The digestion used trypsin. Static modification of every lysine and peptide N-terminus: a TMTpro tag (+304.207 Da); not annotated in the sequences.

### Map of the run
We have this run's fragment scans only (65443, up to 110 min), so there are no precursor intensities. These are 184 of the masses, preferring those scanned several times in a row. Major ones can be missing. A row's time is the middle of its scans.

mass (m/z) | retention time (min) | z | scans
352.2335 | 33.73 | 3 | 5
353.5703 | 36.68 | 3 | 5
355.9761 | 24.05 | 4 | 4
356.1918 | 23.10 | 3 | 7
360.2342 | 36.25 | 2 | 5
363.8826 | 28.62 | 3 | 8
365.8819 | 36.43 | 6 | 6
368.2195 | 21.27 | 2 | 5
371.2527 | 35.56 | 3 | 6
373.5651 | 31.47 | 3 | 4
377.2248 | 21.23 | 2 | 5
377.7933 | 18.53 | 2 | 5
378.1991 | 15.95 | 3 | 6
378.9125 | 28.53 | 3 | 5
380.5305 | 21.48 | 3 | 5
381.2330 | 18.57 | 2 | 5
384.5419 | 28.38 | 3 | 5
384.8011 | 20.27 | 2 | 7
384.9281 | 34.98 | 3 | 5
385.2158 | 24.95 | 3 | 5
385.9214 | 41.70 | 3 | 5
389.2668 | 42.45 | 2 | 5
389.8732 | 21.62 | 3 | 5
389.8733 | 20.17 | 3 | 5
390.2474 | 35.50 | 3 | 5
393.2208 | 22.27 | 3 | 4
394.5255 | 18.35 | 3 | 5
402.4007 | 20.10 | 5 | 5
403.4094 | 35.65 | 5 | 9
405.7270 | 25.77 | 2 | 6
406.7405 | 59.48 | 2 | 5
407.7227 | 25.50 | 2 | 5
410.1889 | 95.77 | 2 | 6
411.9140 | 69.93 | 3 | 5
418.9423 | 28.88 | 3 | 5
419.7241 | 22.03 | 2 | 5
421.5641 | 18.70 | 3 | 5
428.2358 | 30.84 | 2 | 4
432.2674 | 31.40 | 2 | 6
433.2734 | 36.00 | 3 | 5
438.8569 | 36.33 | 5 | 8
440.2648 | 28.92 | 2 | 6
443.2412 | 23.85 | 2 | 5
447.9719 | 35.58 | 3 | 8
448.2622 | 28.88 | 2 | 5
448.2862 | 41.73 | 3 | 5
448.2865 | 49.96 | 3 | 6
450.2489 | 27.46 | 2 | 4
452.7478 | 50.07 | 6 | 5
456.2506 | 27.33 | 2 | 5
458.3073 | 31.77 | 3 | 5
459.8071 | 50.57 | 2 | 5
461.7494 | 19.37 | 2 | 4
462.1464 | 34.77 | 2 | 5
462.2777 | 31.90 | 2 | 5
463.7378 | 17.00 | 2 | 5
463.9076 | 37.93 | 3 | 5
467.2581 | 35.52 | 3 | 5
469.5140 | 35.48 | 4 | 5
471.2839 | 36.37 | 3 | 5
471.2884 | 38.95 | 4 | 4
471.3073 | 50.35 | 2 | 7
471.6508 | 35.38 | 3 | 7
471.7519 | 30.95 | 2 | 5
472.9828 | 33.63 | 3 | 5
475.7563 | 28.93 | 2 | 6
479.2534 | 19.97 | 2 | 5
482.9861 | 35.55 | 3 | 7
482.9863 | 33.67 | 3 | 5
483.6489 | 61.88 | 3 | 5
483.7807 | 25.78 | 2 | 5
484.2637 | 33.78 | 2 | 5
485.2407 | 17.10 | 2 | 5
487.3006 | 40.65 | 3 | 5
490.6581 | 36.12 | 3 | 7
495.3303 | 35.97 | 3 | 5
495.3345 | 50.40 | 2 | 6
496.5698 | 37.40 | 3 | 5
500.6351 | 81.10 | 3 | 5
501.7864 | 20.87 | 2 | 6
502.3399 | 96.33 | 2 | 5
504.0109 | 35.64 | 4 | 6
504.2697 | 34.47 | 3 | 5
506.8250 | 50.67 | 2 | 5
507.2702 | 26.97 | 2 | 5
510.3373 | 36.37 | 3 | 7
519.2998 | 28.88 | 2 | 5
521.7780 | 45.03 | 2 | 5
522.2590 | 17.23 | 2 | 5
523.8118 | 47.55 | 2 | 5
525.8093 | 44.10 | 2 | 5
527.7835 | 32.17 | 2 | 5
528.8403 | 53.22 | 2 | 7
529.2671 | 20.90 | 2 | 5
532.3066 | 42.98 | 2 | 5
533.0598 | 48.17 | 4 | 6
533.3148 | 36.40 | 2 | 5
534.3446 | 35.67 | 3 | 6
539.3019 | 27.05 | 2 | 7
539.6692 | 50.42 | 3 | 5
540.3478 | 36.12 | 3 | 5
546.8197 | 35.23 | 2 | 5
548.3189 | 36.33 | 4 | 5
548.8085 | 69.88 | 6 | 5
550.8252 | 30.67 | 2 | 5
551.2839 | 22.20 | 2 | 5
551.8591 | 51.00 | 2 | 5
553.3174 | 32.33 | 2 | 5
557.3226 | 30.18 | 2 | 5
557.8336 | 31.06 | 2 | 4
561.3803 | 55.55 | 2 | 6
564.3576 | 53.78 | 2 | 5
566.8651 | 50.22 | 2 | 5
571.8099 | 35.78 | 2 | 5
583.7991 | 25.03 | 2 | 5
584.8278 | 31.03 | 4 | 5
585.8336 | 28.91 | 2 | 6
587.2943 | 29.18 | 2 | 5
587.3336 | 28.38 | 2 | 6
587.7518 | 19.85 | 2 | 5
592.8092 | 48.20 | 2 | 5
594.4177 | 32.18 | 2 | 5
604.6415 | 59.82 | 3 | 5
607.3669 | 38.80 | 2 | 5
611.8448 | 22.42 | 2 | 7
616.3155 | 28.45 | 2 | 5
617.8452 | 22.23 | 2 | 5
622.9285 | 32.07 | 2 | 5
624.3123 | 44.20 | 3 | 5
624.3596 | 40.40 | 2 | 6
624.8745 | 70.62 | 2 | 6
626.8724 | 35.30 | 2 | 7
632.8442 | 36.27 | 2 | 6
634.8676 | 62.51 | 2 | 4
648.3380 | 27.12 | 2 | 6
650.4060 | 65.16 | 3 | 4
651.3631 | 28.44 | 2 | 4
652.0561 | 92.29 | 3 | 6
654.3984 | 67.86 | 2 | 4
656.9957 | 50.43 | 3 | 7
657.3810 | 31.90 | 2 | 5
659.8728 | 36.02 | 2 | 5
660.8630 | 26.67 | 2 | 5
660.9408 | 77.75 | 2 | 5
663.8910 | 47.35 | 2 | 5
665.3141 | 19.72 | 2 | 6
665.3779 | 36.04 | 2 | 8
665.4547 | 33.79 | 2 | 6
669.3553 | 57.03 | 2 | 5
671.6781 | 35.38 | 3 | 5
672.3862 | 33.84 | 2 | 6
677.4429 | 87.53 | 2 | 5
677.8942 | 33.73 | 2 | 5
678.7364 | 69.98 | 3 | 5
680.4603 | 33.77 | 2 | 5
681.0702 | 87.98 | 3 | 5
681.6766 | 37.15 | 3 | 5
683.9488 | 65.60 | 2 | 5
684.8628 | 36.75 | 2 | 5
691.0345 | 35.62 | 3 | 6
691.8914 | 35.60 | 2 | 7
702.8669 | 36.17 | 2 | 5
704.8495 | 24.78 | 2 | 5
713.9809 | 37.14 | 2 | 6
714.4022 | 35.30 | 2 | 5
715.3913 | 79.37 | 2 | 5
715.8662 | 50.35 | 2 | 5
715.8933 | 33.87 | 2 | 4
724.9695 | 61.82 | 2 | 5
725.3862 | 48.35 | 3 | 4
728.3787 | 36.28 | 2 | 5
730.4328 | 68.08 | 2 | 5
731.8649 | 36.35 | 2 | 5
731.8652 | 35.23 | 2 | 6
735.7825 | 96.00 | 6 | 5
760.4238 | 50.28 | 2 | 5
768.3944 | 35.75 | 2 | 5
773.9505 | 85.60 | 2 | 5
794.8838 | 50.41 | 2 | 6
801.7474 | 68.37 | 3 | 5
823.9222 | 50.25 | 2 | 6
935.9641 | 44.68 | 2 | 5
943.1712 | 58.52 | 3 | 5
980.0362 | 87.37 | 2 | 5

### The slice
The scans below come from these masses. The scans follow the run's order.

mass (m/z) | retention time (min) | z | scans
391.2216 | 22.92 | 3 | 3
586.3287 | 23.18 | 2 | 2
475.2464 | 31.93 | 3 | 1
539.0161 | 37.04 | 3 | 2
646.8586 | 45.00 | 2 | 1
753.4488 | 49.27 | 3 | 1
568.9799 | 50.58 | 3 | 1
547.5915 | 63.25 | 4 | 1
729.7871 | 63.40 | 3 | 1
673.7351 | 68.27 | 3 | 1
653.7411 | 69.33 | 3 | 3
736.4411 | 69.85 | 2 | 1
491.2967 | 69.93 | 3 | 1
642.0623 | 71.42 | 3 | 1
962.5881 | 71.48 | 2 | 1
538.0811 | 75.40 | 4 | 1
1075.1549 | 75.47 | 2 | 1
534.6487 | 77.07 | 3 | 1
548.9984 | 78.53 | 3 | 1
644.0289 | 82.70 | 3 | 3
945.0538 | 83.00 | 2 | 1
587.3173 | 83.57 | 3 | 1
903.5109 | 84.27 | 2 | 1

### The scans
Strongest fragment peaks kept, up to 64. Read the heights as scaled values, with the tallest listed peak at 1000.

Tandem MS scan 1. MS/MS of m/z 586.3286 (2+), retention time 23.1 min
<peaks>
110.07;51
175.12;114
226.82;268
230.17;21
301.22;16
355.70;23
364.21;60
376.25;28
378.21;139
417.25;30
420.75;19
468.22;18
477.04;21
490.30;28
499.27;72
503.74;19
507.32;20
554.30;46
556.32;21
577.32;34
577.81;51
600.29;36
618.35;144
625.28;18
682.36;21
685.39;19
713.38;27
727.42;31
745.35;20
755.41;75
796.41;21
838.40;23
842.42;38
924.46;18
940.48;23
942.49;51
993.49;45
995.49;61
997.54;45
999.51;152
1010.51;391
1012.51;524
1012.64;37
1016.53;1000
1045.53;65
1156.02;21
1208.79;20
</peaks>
Annotated peaks: 175.12: y1 | 417.25: y3 | 554.30: y4 | 682.36: y5 | 796.41: y6 | 376.25: b1 | 490.30: b2 | 618.35: b3 | 755.41: b4 | 378.21: b4++ | 997.54: b6 | 499.27: b6++ | 727.42: a4 | 577.32: precursor-H2O++ | 577.81: precursor-NH3++ | 110.07: imm. H
Leading candidate: ANQHLER, near certain

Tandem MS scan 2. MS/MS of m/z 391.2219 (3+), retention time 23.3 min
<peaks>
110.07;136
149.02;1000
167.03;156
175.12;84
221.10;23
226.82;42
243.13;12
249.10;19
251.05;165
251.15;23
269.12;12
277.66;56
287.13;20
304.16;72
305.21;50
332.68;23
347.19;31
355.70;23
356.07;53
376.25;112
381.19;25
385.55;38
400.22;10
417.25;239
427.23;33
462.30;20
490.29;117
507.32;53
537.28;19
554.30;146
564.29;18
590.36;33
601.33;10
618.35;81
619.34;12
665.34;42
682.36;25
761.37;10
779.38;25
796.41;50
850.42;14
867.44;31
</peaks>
The same neutral mass as scan 1, in a different charge state and at about the same time. Recurring here: that scan's b1, b2, b3, y1, y3, y4, y5 and y6.
Annotated peaks: 175.12: y1 | 304.16: y2 | 417.25: y3 | 554.30: y4 | 277.66: y4++ | 682.36: y5 | 796.41: y6 | 376.25: b1 | 490.29: b2 | 618.35: b3 | 287.13: y2-NH3 | 400.22: y3-NH3 | 537.28: y4-NH3 | 665.34: y5-NH3 | 332.68: y5-H2O++ | 779.38: y6-NH3 | 601.33: b3-NH3 | 462.30: a2 | 590.36: a3 | 385.55: precursor-NH3+++ | 243.13: int LE | 251.15: int HL | 110.07: imm. H | 305.21: tag ion
Leading candidate: ANQHLER, near certain

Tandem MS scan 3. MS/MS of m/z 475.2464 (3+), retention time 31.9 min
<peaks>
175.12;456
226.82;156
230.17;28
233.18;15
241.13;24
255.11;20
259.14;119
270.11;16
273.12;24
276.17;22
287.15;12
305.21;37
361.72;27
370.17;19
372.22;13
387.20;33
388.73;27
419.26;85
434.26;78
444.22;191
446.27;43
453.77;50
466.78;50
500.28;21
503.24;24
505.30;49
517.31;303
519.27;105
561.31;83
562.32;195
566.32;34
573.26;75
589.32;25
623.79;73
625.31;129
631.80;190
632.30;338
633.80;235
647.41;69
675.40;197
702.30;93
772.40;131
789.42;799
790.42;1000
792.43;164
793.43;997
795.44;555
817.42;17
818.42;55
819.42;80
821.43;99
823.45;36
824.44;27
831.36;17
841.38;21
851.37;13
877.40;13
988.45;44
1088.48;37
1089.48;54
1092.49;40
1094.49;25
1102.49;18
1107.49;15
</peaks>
Annotated peaks: 175.12: y1 | 387.20: y3 | 444.22: y4 | 573.26: y5 | 702.30: y6 | 503.24: y8++ | 419.26: b1 | 566.32: b2 | 361.72: b3++ | 519.27: b6++ | 625.31: b8++ | 273.12: y2-NH3 | 370.17: y3-NH3 | 841.38: y7-NH3 | 988.45: y8-NH3 | 305.21: tag ion
Leading candidate: NFREEGPDR, near certain

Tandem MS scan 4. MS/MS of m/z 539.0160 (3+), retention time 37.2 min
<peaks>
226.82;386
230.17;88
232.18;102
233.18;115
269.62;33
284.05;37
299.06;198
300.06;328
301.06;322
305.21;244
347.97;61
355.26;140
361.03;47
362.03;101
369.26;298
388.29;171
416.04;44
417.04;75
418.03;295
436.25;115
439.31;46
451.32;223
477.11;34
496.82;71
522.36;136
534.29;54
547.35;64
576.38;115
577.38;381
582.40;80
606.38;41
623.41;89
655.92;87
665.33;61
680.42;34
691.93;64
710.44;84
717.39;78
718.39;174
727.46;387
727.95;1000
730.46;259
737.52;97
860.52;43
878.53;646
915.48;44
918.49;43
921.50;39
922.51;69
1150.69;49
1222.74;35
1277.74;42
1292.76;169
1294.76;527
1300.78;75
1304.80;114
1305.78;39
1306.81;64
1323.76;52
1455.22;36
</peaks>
Annotated peaks: 451.32: y1 | 522.36: y2 | 623.41: y3 | 710.44: y4 | 878.53: y6 | 737.52: b1 | 369.26: b1++ | 496.82: b4++ | 547.35: b5++ | 606.38: y3-NH3 | 860.52: y6-H2O | 305.21: tag ion
Leading candidate: KPASTAK, very likely

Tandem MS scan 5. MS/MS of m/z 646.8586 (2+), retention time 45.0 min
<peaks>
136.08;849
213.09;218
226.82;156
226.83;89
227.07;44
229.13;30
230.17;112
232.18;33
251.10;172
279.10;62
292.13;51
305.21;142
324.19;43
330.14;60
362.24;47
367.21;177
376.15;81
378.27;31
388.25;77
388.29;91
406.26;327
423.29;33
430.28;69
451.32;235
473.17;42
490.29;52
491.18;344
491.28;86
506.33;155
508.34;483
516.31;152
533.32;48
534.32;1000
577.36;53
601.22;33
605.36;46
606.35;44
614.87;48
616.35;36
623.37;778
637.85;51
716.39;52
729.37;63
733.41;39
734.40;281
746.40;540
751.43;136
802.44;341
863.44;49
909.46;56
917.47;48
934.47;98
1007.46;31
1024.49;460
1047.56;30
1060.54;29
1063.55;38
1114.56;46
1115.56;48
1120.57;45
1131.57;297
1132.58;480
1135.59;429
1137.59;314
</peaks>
Annotated peaks: 430.28: y4 | 802.44: y8 | 917.47: y9 | 491.28: b2 | 734.40: b5 | 863.44: b6 | 934.47: b7 | 1047.56: b8 | 229.13: y2-NH3 | 716.39: b5-H2O | 637.85: precursor-H2O++ | 305.21: tag ion
Leading candidate: ADGVSEAIAR, very likely
Likely also present: TQPDYDYQDGK (3+, m/z 646.66): 451.32: y1 | 508.34: y2 | 534.32: b2 | 623.37: y3 | 746.40: b4 | 751.43: y4 | 909.46: b5 | 1024.49: b6

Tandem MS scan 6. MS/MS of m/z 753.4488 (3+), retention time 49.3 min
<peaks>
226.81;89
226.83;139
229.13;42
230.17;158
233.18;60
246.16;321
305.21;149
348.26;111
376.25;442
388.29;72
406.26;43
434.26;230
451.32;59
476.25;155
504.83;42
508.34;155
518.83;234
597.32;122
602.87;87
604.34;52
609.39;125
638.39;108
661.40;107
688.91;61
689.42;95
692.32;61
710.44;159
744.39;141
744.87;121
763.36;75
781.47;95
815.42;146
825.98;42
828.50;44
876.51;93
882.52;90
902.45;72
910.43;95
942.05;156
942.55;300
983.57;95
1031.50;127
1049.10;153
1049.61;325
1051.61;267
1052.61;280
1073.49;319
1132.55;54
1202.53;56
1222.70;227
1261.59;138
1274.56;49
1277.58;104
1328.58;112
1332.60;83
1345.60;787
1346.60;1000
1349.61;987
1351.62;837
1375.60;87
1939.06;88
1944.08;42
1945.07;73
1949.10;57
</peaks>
Annotated peaks: 451.32: y1 | 508.34: y2 | 609.39: y3 | 710.44: y4 | 781.47: y5 | 882.52: y6 | 983.57: y7 | 1222.70: y10 | 942.05: y13++ | 376.25: b1 | 604.34: b3 | 518.83: b4++ | 602.87: b6++ | 638.39: b7++ | 688.91: b8++ | 348.26: a1 | 305.21: tag ion | 689.42: b8++ iso1 | 942.55: y13++ iso1
Leading candidate: APMKPAATTATTGK, near certain
Likely also present: EYFASETEAR (2+, m/z 753.87): 246.16: y2 | 476.25: y4 | 597.32: b2 | 692.32: y6 | 744.39: b3 | 763.36: y7 | 815.42: b4 | 902.45: b5 | 910.43: y8 | 1031.50: b6 | 1073.49: y9 | 1132.55: b7 | 1261.59: b8

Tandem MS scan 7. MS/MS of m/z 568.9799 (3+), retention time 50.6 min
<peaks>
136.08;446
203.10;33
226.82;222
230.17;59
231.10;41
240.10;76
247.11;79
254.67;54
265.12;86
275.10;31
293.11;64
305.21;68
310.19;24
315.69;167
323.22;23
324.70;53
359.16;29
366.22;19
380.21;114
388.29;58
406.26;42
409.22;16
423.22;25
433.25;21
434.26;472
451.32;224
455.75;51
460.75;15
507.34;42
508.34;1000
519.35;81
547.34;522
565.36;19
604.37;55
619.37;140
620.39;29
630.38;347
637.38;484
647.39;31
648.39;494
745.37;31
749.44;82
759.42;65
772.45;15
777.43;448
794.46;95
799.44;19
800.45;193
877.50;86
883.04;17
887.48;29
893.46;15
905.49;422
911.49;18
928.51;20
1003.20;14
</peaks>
Annotated peaks: 451.32: y1 | 508.34: y2 | 254.67: y2++ | 637.38: y3 | 800.45: y4 | 928.51: y5 | 434.26: b1 | 547.34: b2 | 648.39: b3 | 777.43: b4 | 905.49: b5 | 619.37: y3-H2O | 310.19: y3-H2O++ | 911.49: y5-NH3 | 455.75: y5-H2O++ | 630.38: b3-H2O | 759.42: b4-H2O | 887.48: b5-H2O | 406.26: a1 | 519.35: a2 | 749.44: a4 | 877.50: a5 | 203.10: int TE-CO | 231.10: int TE | 265.12: int YE-CO | 275.10: int YE-H2O | 293.11: int YE | 359.16: int TEQ | 136.08: imm. Y | 305.21: tag ion
Leading candidate: EITEQYEGK, near certain

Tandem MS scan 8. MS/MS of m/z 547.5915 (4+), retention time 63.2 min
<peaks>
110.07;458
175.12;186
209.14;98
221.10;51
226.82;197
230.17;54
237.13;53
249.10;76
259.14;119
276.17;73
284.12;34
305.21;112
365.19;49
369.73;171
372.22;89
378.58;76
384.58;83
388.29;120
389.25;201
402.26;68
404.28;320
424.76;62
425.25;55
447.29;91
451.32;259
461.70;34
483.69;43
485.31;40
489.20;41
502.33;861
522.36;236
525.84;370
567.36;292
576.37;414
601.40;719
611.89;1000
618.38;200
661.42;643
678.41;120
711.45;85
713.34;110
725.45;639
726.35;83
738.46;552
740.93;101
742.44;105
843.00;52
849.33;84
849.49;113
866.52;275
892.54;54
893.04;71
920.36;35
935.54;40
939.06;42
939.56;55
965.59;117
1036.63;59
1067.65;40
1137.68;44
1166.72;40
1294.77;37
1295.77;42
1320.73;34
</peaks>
Annotated peaks: 175.12: y1 | 276.17: y2 | 389.25: y3 | 502.33: y4 | 601.40: y5 | 738.46: y6 | 369.73: y6++ | 866.52: y7 | 965.59: y8 | 1036.63: y9 | 1137.68: y10 | 843.00: y12++ | 892.54: y13++ | 404.28: b1 | 618.38: b3 | 525.84: b4++ | 576.37: b5++ | 611.89: b6++ | 661.42: b7++ | 725.45: b8++ | 259.14: y2-NH3 | 372.22: y3-NH3 | 485.31: y4-NH3 | 849.49: y7-NH3 | 424.76: y7-H2O++ | 425.25: y7-NH3++ | 567.36: b5-H2O++ | 209.14: int HV-CO | 237.13: int HV | 365.19: int VQH | 110.07: imm. H | 305.21: tag ion | 893.04: y13++ iso1
Leading candidate: VVDKTAVQHVILTR, near certain

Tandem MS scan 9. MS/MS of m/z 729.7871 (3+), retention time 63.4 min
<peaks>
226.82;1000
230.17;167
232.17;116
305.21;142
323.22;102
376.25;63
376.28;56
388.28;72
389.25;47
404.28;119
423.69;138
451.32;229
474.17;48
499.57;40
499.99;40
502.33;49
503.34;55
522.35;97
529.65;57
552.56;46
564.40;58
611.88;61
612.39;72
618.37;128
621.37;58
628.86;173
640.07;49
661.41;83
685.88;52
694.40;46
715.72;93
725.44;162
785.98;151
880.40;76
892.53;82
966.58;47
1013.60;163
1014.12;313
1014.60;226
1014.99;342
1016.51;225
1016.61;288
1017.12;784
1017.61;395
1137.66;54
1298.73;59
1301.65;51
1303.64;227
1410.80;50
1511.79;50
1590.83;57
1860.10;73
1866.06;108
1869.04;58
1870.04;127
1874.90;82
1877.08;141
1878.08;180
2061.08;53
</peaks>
The same neutral mass as scan 8, at another charge and at about the same time. The peaks in common include that scan's b3, b6++, b7++, b8++, y3, y4, y10 and y13++.
Annotated peaks: 389.25: y3 | 502.33: y4 | 1137.66: y10 | 892.53: y13++ | 404.28: b1 | 503.34: b2 | 618.37: b3 | 611.88: b6++ | 661.41: b7++ | 725.44: b8++ | 376.28: a1 | 305.21: tag ion | 612.39: b6++ iso1
Leading candidate: VVDKTAVQHVILTR, very likely

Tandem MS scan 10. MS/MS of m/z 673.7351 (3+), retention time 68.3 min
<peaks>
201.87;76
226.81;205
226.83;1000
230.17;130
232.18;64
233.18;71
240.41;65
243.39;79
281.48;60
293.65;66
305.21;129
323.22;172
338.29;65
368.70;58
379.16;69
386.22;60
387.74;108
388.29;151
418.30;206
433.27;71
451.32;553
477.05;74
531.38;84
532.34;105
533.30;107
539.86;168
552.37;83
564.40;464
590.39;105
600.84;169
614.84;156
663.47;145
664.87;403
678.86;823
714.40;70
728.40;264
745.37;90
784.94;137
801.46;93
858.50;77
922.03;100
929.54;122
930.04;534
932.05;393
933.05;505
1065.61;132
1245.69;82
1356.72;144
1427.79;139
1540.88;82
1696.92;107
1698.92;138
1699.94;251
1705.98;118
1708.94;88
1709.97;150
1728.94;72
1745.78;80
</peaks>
Annotated peaks: 451.32: y1 | 564.40: y2 | 663.47: y3 | 801.46: y11++ | 418.30: b1 | 323.22: b3++ | 387.74: b4++ | 1065.61: b7 | 533.30: b7++ | 614.84: b8++ | 1356.72: b9 | 678.86: b9++ | 728.40: b10++ | 784.94: b11++ | 1427.79: y10-H2O | 714.40: y10-H2O++ | 379.16: int SYQ | 305.21: tag ion
Leading candidate: LRAEGFSYQVIK, near certain

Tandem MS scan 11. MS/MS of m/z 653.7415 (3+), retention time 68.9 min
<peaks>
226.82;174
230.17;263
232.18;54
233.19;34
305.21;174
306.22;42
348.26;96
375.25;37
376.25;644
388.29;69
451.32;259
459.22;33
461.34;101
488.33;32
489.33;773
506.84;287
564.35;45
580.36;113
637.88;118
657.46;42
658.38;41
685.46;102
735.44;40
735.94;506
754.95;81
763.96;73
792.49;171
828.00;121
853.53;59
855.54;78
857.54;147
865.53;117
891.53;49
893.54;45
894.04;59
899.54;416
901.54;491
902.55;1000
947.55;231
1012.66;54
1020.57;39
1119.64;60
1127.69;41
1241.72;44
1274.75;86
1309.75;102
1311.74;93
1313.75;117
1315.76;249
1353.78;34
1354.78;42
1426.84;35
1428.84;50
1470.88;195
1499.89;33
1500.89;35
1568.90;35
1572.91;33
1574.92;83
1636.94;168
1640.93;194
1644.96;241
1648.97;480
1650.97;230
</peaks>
Annotated peaks: 451.32: y1 | 580.36: y2 | 1012.66: y3 | 506.84: y3++ | 1127.69: y4 | 564.35: y4++ | 1274.75: y5 | 637.88: y5++ | 1470.88: y7 | 735.94: y7++ | 792.49: y8++ | 376.25: b1 | 489.33: b2 | 685.46: b4 | 947.55: b6 | 754.95: b8++ | 348.26: a1 | 461.34: a2 | 657.46: a4 | 459.22: int PVFD | 891.53: int PVFDK | 1020.57: int PVFDKE | 305.21: tag ion
Leading candidate: ALPVFDKEK, near certain

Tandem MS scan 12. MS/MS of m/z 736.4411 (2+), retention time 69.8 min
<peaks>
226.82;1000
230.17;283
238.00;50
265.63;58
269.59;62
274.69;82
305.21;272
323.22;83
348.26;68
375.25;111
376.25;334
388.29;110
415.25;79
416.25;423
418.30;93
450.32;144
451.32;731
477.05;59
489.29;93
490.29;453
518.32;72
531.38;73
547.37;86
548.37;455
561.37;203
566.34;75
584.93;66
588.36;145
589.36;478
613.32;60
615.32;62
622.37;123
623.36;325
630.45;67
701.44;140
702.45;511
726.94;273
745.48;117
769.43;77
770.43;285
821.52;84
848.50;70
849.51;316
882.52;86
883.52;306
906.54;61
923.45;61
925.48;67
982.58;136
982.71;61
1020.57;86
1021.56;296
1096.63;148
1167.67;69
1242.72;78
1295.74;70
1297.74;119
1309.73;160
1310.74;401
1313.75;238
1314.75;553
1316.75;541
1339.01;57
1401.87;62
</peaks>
Annotated peaks: 451.32: y1 | 566.34: y2 | 623.36: y3 | 770.43: y4 | 883.52: y5 | 982.58: y6 | 1096.63: y7 | 376.25: b1 | 490.29: b2 | 589.36: b3 | 702.45: b4 | 849.51: b5 | 906.54: b6 | 1021.56: b7 | 348.26: a1 | 561.37: a3 | 821.52: a5 | 305.21: tag ion
Leading candidate: ANVLFGDK, near certain

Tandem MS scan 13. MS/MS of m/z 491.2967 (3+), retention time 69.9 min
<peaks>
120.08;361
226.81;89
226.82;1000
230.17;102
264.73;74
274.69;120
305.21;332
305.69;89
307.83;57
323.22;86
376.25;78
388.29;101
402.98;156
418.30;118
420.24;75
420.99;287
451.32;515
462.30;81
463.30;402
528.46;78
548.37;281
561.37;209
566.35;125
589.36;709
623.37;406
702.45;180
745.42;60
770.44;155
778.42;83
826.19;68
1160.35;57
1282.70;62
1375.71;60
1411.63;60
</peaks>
The same neutral mass as scan 12, in a different charge state and at about the same time. Recurring here: scan 12's b1, b3, b4, y1, y2, y3 and y4.
Annotated peaks: 451.32: y1 | 566.35: y2 | 623.37: y3 | 770.44: y4 | 376.25: b1 | 589.36: b3 | 702.45: b4 | 462.30: a2 | 561.37: a3 | 120.08: imm. F | 305.21: tag ion
Leading candidate: ANVLFGDK, near certain

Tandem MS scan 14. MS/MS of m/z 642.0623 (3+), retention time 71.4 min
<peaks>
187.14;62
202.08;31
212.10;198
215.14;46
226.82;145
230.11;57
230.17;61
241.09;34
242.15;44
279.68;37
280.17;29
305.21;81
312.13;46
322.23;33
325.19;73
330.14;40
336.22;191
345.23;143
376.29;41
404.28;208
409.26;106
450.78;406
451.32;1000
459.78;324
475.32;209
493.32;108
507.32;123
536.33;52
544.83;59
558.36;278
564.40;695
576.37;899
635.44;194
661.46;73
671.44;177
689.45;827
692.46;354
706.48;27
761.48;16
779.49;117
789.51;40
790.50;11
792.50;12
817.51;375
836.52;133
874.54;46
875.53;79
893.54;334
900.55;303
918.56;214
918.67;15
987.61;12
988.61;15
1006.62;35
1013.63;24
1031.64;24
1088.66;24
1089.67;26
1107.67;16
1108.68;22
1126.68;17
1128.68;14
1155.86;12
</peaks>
Annotated peaks: 451.32: y1 | 564.40: y2 | 635.44: y3 | 692.46: y4 | 779.49: y5 | 836.52: y6 | 893.54: y7 | 1006.62: y8 | 1107.67: y9 | 404.28: b1 | 475.32: b2 | 576.37: b3 | 689.45: b4 | 817.51: b5 | 918.56: b6 | 1031.64: b7 | 1088.66: b8 | 761.48: y5-H2O | 875.53: y7-H2O | 988.61: y8-H2O | 1089.67: y9-H2O | 558.36: b3-H2O | 671.44: b4-H2O | 900.55: b6-H2O | 1013.63: b7-H2O | 376.29: a1 | 661.46: a4 | 789.51: a5 | 187.14: int TI-CO | 202.08: int GGS | 212.10: int QT-H2O | 215.14: int TI | 230.11: int QT | 242.15: int IQ | 305.21: tag ion
Leading candidate: VATIQTLGGSGALK, near certain

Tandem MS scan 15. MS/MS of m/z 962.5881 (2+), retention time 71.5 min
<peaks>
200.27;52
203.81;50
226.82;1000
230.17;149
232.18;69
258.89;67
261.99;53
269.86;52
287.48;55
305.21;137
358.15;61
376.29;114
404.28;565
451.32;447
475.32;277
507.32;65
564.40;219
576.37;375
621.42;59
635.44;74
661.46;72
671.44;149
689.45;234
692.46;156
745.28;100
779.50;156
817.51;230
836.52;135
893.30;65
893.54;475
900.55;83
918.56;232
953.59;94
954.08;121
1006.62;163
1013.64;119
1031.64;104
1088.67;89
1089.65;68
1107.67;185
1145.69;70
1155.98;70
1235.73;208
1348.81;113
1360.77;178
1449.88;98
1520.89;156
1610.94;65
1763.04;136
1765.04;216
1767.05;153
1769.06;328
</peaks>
Same neutral mass as scan 14, at another charge and at about the same time. Recurring here: that scan's y2, y3, y4, y5, y6, y7, y8 and y9.
Annotated peaks: 451.32: y1 | 564.40: y2 | 635.44: y3 | 692.46: y4 | 779.50: y5 | 836.52: y6 | 893.54: y7 | 1006.62: y8 | 1107.67: y9 | 1235.73: y10 | 1348.81: y11 | 1520.89: y13 | 404.28: b1 | 475.32: b2 | 576.37: b3 | 689.45: b4 | 817.51: b5 | 918.56: b6 | 1031.64: b7 | 1088.67: b8 | 1145.69: b9 | 1360.77: b12 | 1089.65: y9-H2O | 671.44: b4-H2O | 900.55: b6-H2O | 1013.64: b7-H2O | 376.29: a1 | 661.46: a4 | 953.59: precursor-H2O++ | 954.08: precursor-NH3++ | 305.21: tag ion
Leading candidate: VATIQTLGGSGALK, near certain

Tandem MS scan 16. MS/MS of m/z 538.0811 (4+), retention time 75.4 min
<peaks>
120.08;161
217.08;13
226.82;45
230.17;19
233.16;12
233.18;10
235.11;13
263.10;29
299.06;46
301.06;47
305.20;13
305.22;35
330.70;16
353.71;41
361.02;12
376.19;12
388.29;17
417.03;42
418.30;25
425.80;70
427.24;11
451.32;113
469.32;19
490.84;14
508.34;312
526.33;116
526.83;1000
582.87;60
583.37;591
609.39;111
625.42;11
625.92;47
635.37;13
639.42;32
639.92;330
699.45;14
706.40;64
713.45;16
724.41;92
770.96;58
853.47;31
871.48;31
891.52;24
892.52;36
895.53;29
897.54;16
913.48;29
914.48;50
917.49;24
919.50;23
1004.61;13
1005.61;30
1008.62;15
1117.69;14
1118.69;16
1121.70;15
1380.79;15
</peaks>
Annotated peaks: 451.32: y1 | 508.34: y2 | 609.39: y3 | 305.20: y3++ | 724.41: y4 | 871.48: y5 | 418.30: b1 | 425.80: b2++ | 469.32: b3++ | 526.83: b4++ | 583.37: b5++ | 639.92: b6++ | 713.45: b7++ | 770.96: b8++ | 706.40: y4-H2O | 353.71: y4-H2O++ | 853.47: y5-H2O | 427.24: y5-H2O++ | 217.08: int DT | 235.11: int FD-CO | 263.10: int FD | 376.19: int LFD | 635.37: int KSD | 120.08: imm. F | 305.22: tag ion
Leading candidate: LKSDILFDTGK, near certain

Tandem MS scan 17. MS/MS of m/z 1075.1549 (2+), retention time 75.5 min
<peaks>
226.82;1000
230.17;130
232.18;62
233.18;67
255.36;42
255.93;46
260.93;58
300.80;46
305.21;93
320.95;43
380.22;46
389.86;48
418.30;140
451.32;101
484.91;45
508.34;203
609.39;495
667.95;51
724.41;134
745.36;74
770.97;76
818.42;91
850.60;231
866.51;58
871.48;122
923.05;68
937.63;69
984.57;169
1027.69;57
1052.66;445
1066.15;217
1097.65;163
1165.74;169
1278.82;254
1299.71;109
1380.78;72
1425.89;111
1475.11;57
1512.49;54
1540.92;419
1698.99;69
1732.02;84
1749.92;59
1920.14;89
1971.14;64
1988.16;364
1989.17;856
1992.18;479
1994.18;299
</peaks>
The same neutral mass as scan 16, at another charge and at about the same time. Shared peaks include scan 16's b1, b8++, y1, y2, y3, y4 and y5.
Annotated peaks: 451.32: y1 | 508.34: y2 | 609.39: y3 | 724.41: y4 | 871.48: y5 | 984.57: y6 | 1097.65: y7 | 1299.71: y9 | 1732.02: y10 | 866.51: y10++ | 418.30: b1 | 850.60: b2 | 937.63: b3 | 1052.66: b4 | 1165.74: b5 | 1278.82: b6 | 1425.89: b7 | 1540.92: b8 | 770.97: b8++ | 1698.99: b10 | 1066.15: precursor-H2O++ | 305.21: tag ion
Leading candidate: LKSDILFDTGK, near certain

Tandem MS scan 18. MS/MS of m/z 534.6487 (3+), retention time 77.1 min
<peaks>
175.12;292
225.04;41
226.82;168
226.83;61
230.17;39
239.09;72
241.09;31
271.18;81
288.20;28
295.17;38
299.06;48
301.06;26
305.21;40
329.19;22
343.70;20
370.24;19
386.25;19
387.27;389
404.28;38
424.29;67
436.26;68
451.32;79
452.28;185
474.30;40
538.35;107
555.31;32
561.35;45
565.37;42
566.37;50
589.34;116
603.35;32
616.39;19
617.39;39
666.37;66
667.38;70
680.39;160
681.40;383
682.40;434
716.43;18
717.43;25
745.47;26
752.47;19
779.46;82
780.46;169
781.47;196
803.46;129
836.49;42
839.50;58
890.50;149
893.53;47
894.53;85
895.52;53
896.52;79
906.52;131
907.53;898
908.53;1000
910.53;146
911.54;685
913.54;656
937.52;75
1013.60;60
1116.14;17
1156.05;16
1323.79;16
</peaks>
Annotated peaks: 175.12: y1 | 288.20: y2 | 387.27: y3 | 474.30: y4 | 603.35: y5 | 716.43: y6 | 803.46: y7 | 1013.60: y9 | 452.28: b1 | 589.34: b2 | 295.17: b2++ | 343.70: b3++ | 271.18: y2-NH3 | 370.24: y3-NH3 | 781.47: b4-H2O | 424.29: a1 | 561.35: a2 | 305.21: tag ion
Leading candidate: FHPLSLESVIR, near certain

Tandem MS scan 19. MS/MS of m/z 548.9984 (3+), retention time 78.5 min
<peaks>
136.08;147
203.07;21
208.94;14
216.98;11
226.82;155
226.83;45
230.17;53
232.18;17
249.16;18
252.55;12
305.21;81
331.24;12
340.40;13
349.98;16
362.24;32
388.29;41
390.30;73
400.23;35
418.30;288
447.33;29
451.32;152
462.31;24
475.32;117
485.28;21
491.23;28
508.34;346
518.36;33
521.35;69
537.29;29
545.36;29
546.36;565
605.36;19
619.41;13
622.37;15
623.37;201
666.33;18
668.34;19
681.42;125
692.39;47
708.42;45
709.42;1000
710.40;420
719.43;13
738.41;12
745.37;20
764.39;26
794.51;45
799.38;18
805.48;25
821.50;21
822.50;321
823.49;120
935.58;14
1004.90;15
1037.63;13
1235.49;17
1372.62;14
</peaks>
Annotated peaks: 451.32: y1 | 508.34: y2 | 623.37: y3 | 710.40: y4 | 362.24: b1 | 475.32: b2 | 546.36: b3 | 709.42: b4 | 822.50: b5 | 935.58: b6 | 605.36: y3-H2O | 692.39: y4-H2O | 805.48: y5-H2O | 447.33: a2 | 518.36: a3 | 681.42: a4 | 794.51: a5 | 203.07: int SD | 136.08: imm. Y | 305.21: tag ion
Leading candidate: GLAYIISDGK, near certain

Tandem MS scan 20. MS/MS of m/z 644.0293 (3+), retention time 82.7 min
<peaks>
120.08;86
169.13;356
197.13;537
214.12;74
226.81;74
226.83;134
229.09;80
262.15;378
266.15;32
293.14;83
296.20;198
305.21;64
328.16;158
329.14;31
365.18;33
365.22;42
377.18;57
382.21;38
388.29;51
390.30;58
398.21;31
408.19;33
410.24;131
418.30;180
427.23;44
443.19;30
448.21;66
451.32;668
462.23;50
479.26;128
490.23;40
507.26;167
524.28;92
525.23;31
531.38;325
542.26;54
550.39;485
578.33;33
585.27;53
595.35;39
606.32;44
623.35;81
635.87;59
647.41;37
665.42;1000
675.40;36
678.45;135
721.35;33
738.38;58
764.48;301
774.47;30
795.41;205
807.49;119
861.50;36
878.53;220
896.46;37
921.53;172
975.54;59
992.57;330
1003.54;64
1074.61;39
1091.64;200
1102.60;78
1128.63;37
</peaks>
Annotated peaks: 262.15: y2 | 377.18: y3 | 448.21: y4 | 585.27: y5 | 293.14: y5++ | 795.41: y7 | 398.21: y7++ | 896.46: y8 | 418.30: b1 | 531.38: b2 | 678.45: b3 | 807.49: b4 | 921.53: b5 | 390.30: a1 | 120.08: imm. F | 305.21: tag ion
Leading candidate: ILFENLTPLHAN(+0.98)SR, near certain

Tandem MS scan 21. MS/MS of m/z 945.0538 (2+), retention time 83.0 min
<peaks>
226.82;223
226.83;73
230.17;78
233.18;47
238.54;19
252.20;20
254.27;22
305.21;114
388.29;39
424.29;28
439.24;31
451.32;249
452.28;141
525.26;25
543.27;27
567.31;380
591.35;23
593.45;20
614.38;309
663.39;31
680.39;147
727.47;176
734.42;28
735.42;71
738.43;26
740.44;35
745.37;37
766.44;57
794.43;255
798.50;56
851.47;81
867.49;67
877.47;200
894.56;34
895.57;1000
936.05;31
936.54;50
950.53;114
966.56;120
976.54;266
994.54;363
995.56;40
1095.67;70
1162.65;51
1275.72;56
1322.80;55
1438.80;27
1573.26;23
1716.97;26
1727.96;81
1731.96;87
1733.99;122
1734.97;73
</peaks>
Annotated peaks: 451.32: y1 | 614.38: y2 | 727.47: y3 | 798.50: y4 | 1095.67: y7 | 1322.80: y9 | 452.28: b1 | 567.31: b2 | 680.39: b3 | 794.43: b4 | 994.54: b6 | 1162.65: b8 | 1275.72: b9 | 1438.80: b10 | 877.47: b5-H2O | 976.54: b6-H2O | 424.29: a1 | 766.44: a4 | 966.56: a6 | 936.05: precursor-H2O++ | 936.54: precursor-NH3++ | 305.21: tag ion
Leading candidate: FDLNTVPAIYK, near certain

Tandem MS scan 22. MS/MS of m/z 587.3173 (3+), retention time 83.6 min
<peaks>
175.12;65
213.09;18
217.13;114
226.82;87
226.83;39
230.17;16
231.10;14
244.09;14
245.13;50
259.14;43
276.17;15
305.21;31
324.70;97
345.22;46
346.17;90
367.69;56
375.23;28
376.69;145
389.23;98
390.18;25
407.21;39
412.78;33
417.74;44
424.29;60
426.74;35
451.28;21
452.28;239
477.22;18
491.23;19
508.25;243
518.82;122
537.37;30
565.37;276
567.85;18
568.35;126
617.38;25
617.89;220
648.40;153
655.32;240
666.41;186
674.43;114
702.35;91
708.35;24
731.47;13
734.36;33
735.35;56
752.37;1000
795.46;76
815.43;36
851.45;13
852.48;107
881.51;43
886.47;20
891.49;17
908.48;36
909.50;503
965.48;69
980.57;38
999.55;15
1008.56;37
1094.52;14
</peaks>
Annotated peaks: 175.12: y1 | 276.17: y2 | 407.21: y3 | 508.25: y4 | 655.32: y5 | 752.37: y6 | 376.69: y6++ | 965.48: y9 | 1094.52: y10 | 452.28: b1 | 565.37: b2 | 666.41: b3 | 795.46: b4 | 852.48: b5 | 909.50: b6 | 1008.56: b7 | 259.14: y2-NH3 | 390.18: y3-NH3 | 491.23: y4-NH3 | 734.36: y6-H2O | 735.35: y6-NH3 | 367.69: y6-H2O++ | 648.40: b3-H2O | 891.49: b6-H2O | 424.29: a1 | 537.37: a2 | 881.51: a6 | 980.57: a7 | 213.09: int TE-H2O | 217.13: int PF-CO | 231.10: int TE | 244.09: int EGG | 245.13: int PF | 346.17: int PFT | 477.22: int PFTM | 305.21: tag ion
Leading candidate: FLTEGGVPFTMTR, near certain

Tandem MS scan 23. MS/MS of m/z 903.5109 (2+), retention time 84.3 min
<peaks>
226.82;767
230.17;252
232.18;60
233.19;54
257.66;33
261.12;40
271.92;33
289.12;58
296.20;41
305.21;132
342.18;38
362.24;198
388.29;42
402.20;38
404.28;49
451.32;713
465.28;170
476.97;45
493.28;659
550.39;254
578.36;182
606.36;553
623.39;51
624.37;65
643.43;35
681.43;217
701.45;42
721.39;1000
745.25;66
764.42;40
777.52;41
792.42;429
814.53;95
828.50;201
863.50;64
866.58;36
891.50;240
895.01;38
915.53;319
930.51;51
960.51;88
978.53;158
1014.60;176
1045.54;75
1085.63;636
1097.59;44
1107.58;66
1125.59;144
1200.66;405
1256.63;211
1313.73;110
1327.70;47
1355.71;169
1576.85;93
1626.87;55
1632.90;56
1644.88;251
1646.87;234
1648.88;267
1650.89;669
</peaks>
Annotated peaks: 451.32: y1 | 550.39: y2 | 681.43: y3 | 828.50: y4 | 915.53: y5 | 1014.60: y6 | 1085.63: y7 | 1200.66: y8 | 1313.73: y9 | 362.24: b1 | 493.28: b2 | 606.36: b3 | 721.39: b4 | 792.42: b5 | 891.50: b6 | 978.53: b7 | 1125.59: b8 | 1256.63: b9 | 960.51: b7-H2O | 1107.58: b8-H2O | 465.28: a2 | 578.36: a3 | 863.50: a6 | 1097.59: a8 | 305.21: tag ion
Leading candidate: GMIN(+0.98)AVSFMVK, near certain

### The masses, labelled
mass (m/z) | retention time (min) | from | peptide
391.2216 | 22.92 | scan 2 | ANQHLER
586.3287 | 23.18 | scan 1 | ANQHLER
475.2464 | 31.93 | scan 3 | NFREEGPDR
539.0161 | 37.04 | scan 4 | KPASTAK
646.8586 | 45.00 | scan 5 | ADGVSEAIAR
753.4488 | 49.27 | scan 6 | APMKPAATTATTGK
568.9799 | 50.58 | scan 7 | EITEQYEGK
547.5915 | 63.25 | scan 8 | VVDKTAVQHVILTR
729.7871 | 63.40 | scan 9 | VVDKTAVQHVILTR
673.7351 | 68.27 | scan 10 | LRAEGFSYQVIK
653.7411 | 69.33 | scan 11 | ALPVFDKEK
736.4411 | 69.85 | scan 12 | ANVLFGDK
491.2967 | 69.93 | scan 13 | ANVLFGDK
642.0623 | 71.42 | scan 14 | VATIQTLGGSGALK
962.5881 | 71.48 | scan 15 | VATIQTLGGSGALK
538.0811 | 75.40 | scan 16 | LKSDILFDTGK
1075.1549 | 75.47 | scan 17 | LKSDILFDTGK
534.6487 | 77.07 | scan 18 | FHPLSLESVIR
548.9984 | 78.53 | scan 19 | GLAYIISDGK
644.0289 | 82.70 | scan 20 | ILFENLTPLHAN(+0.98)SR
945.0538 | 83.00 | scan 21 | FDLNTVPAIYK
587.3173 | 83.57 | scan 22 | FLTEGGVPFTMTR
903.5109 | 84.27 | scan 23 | GMIN(+0.98)AVSFMVK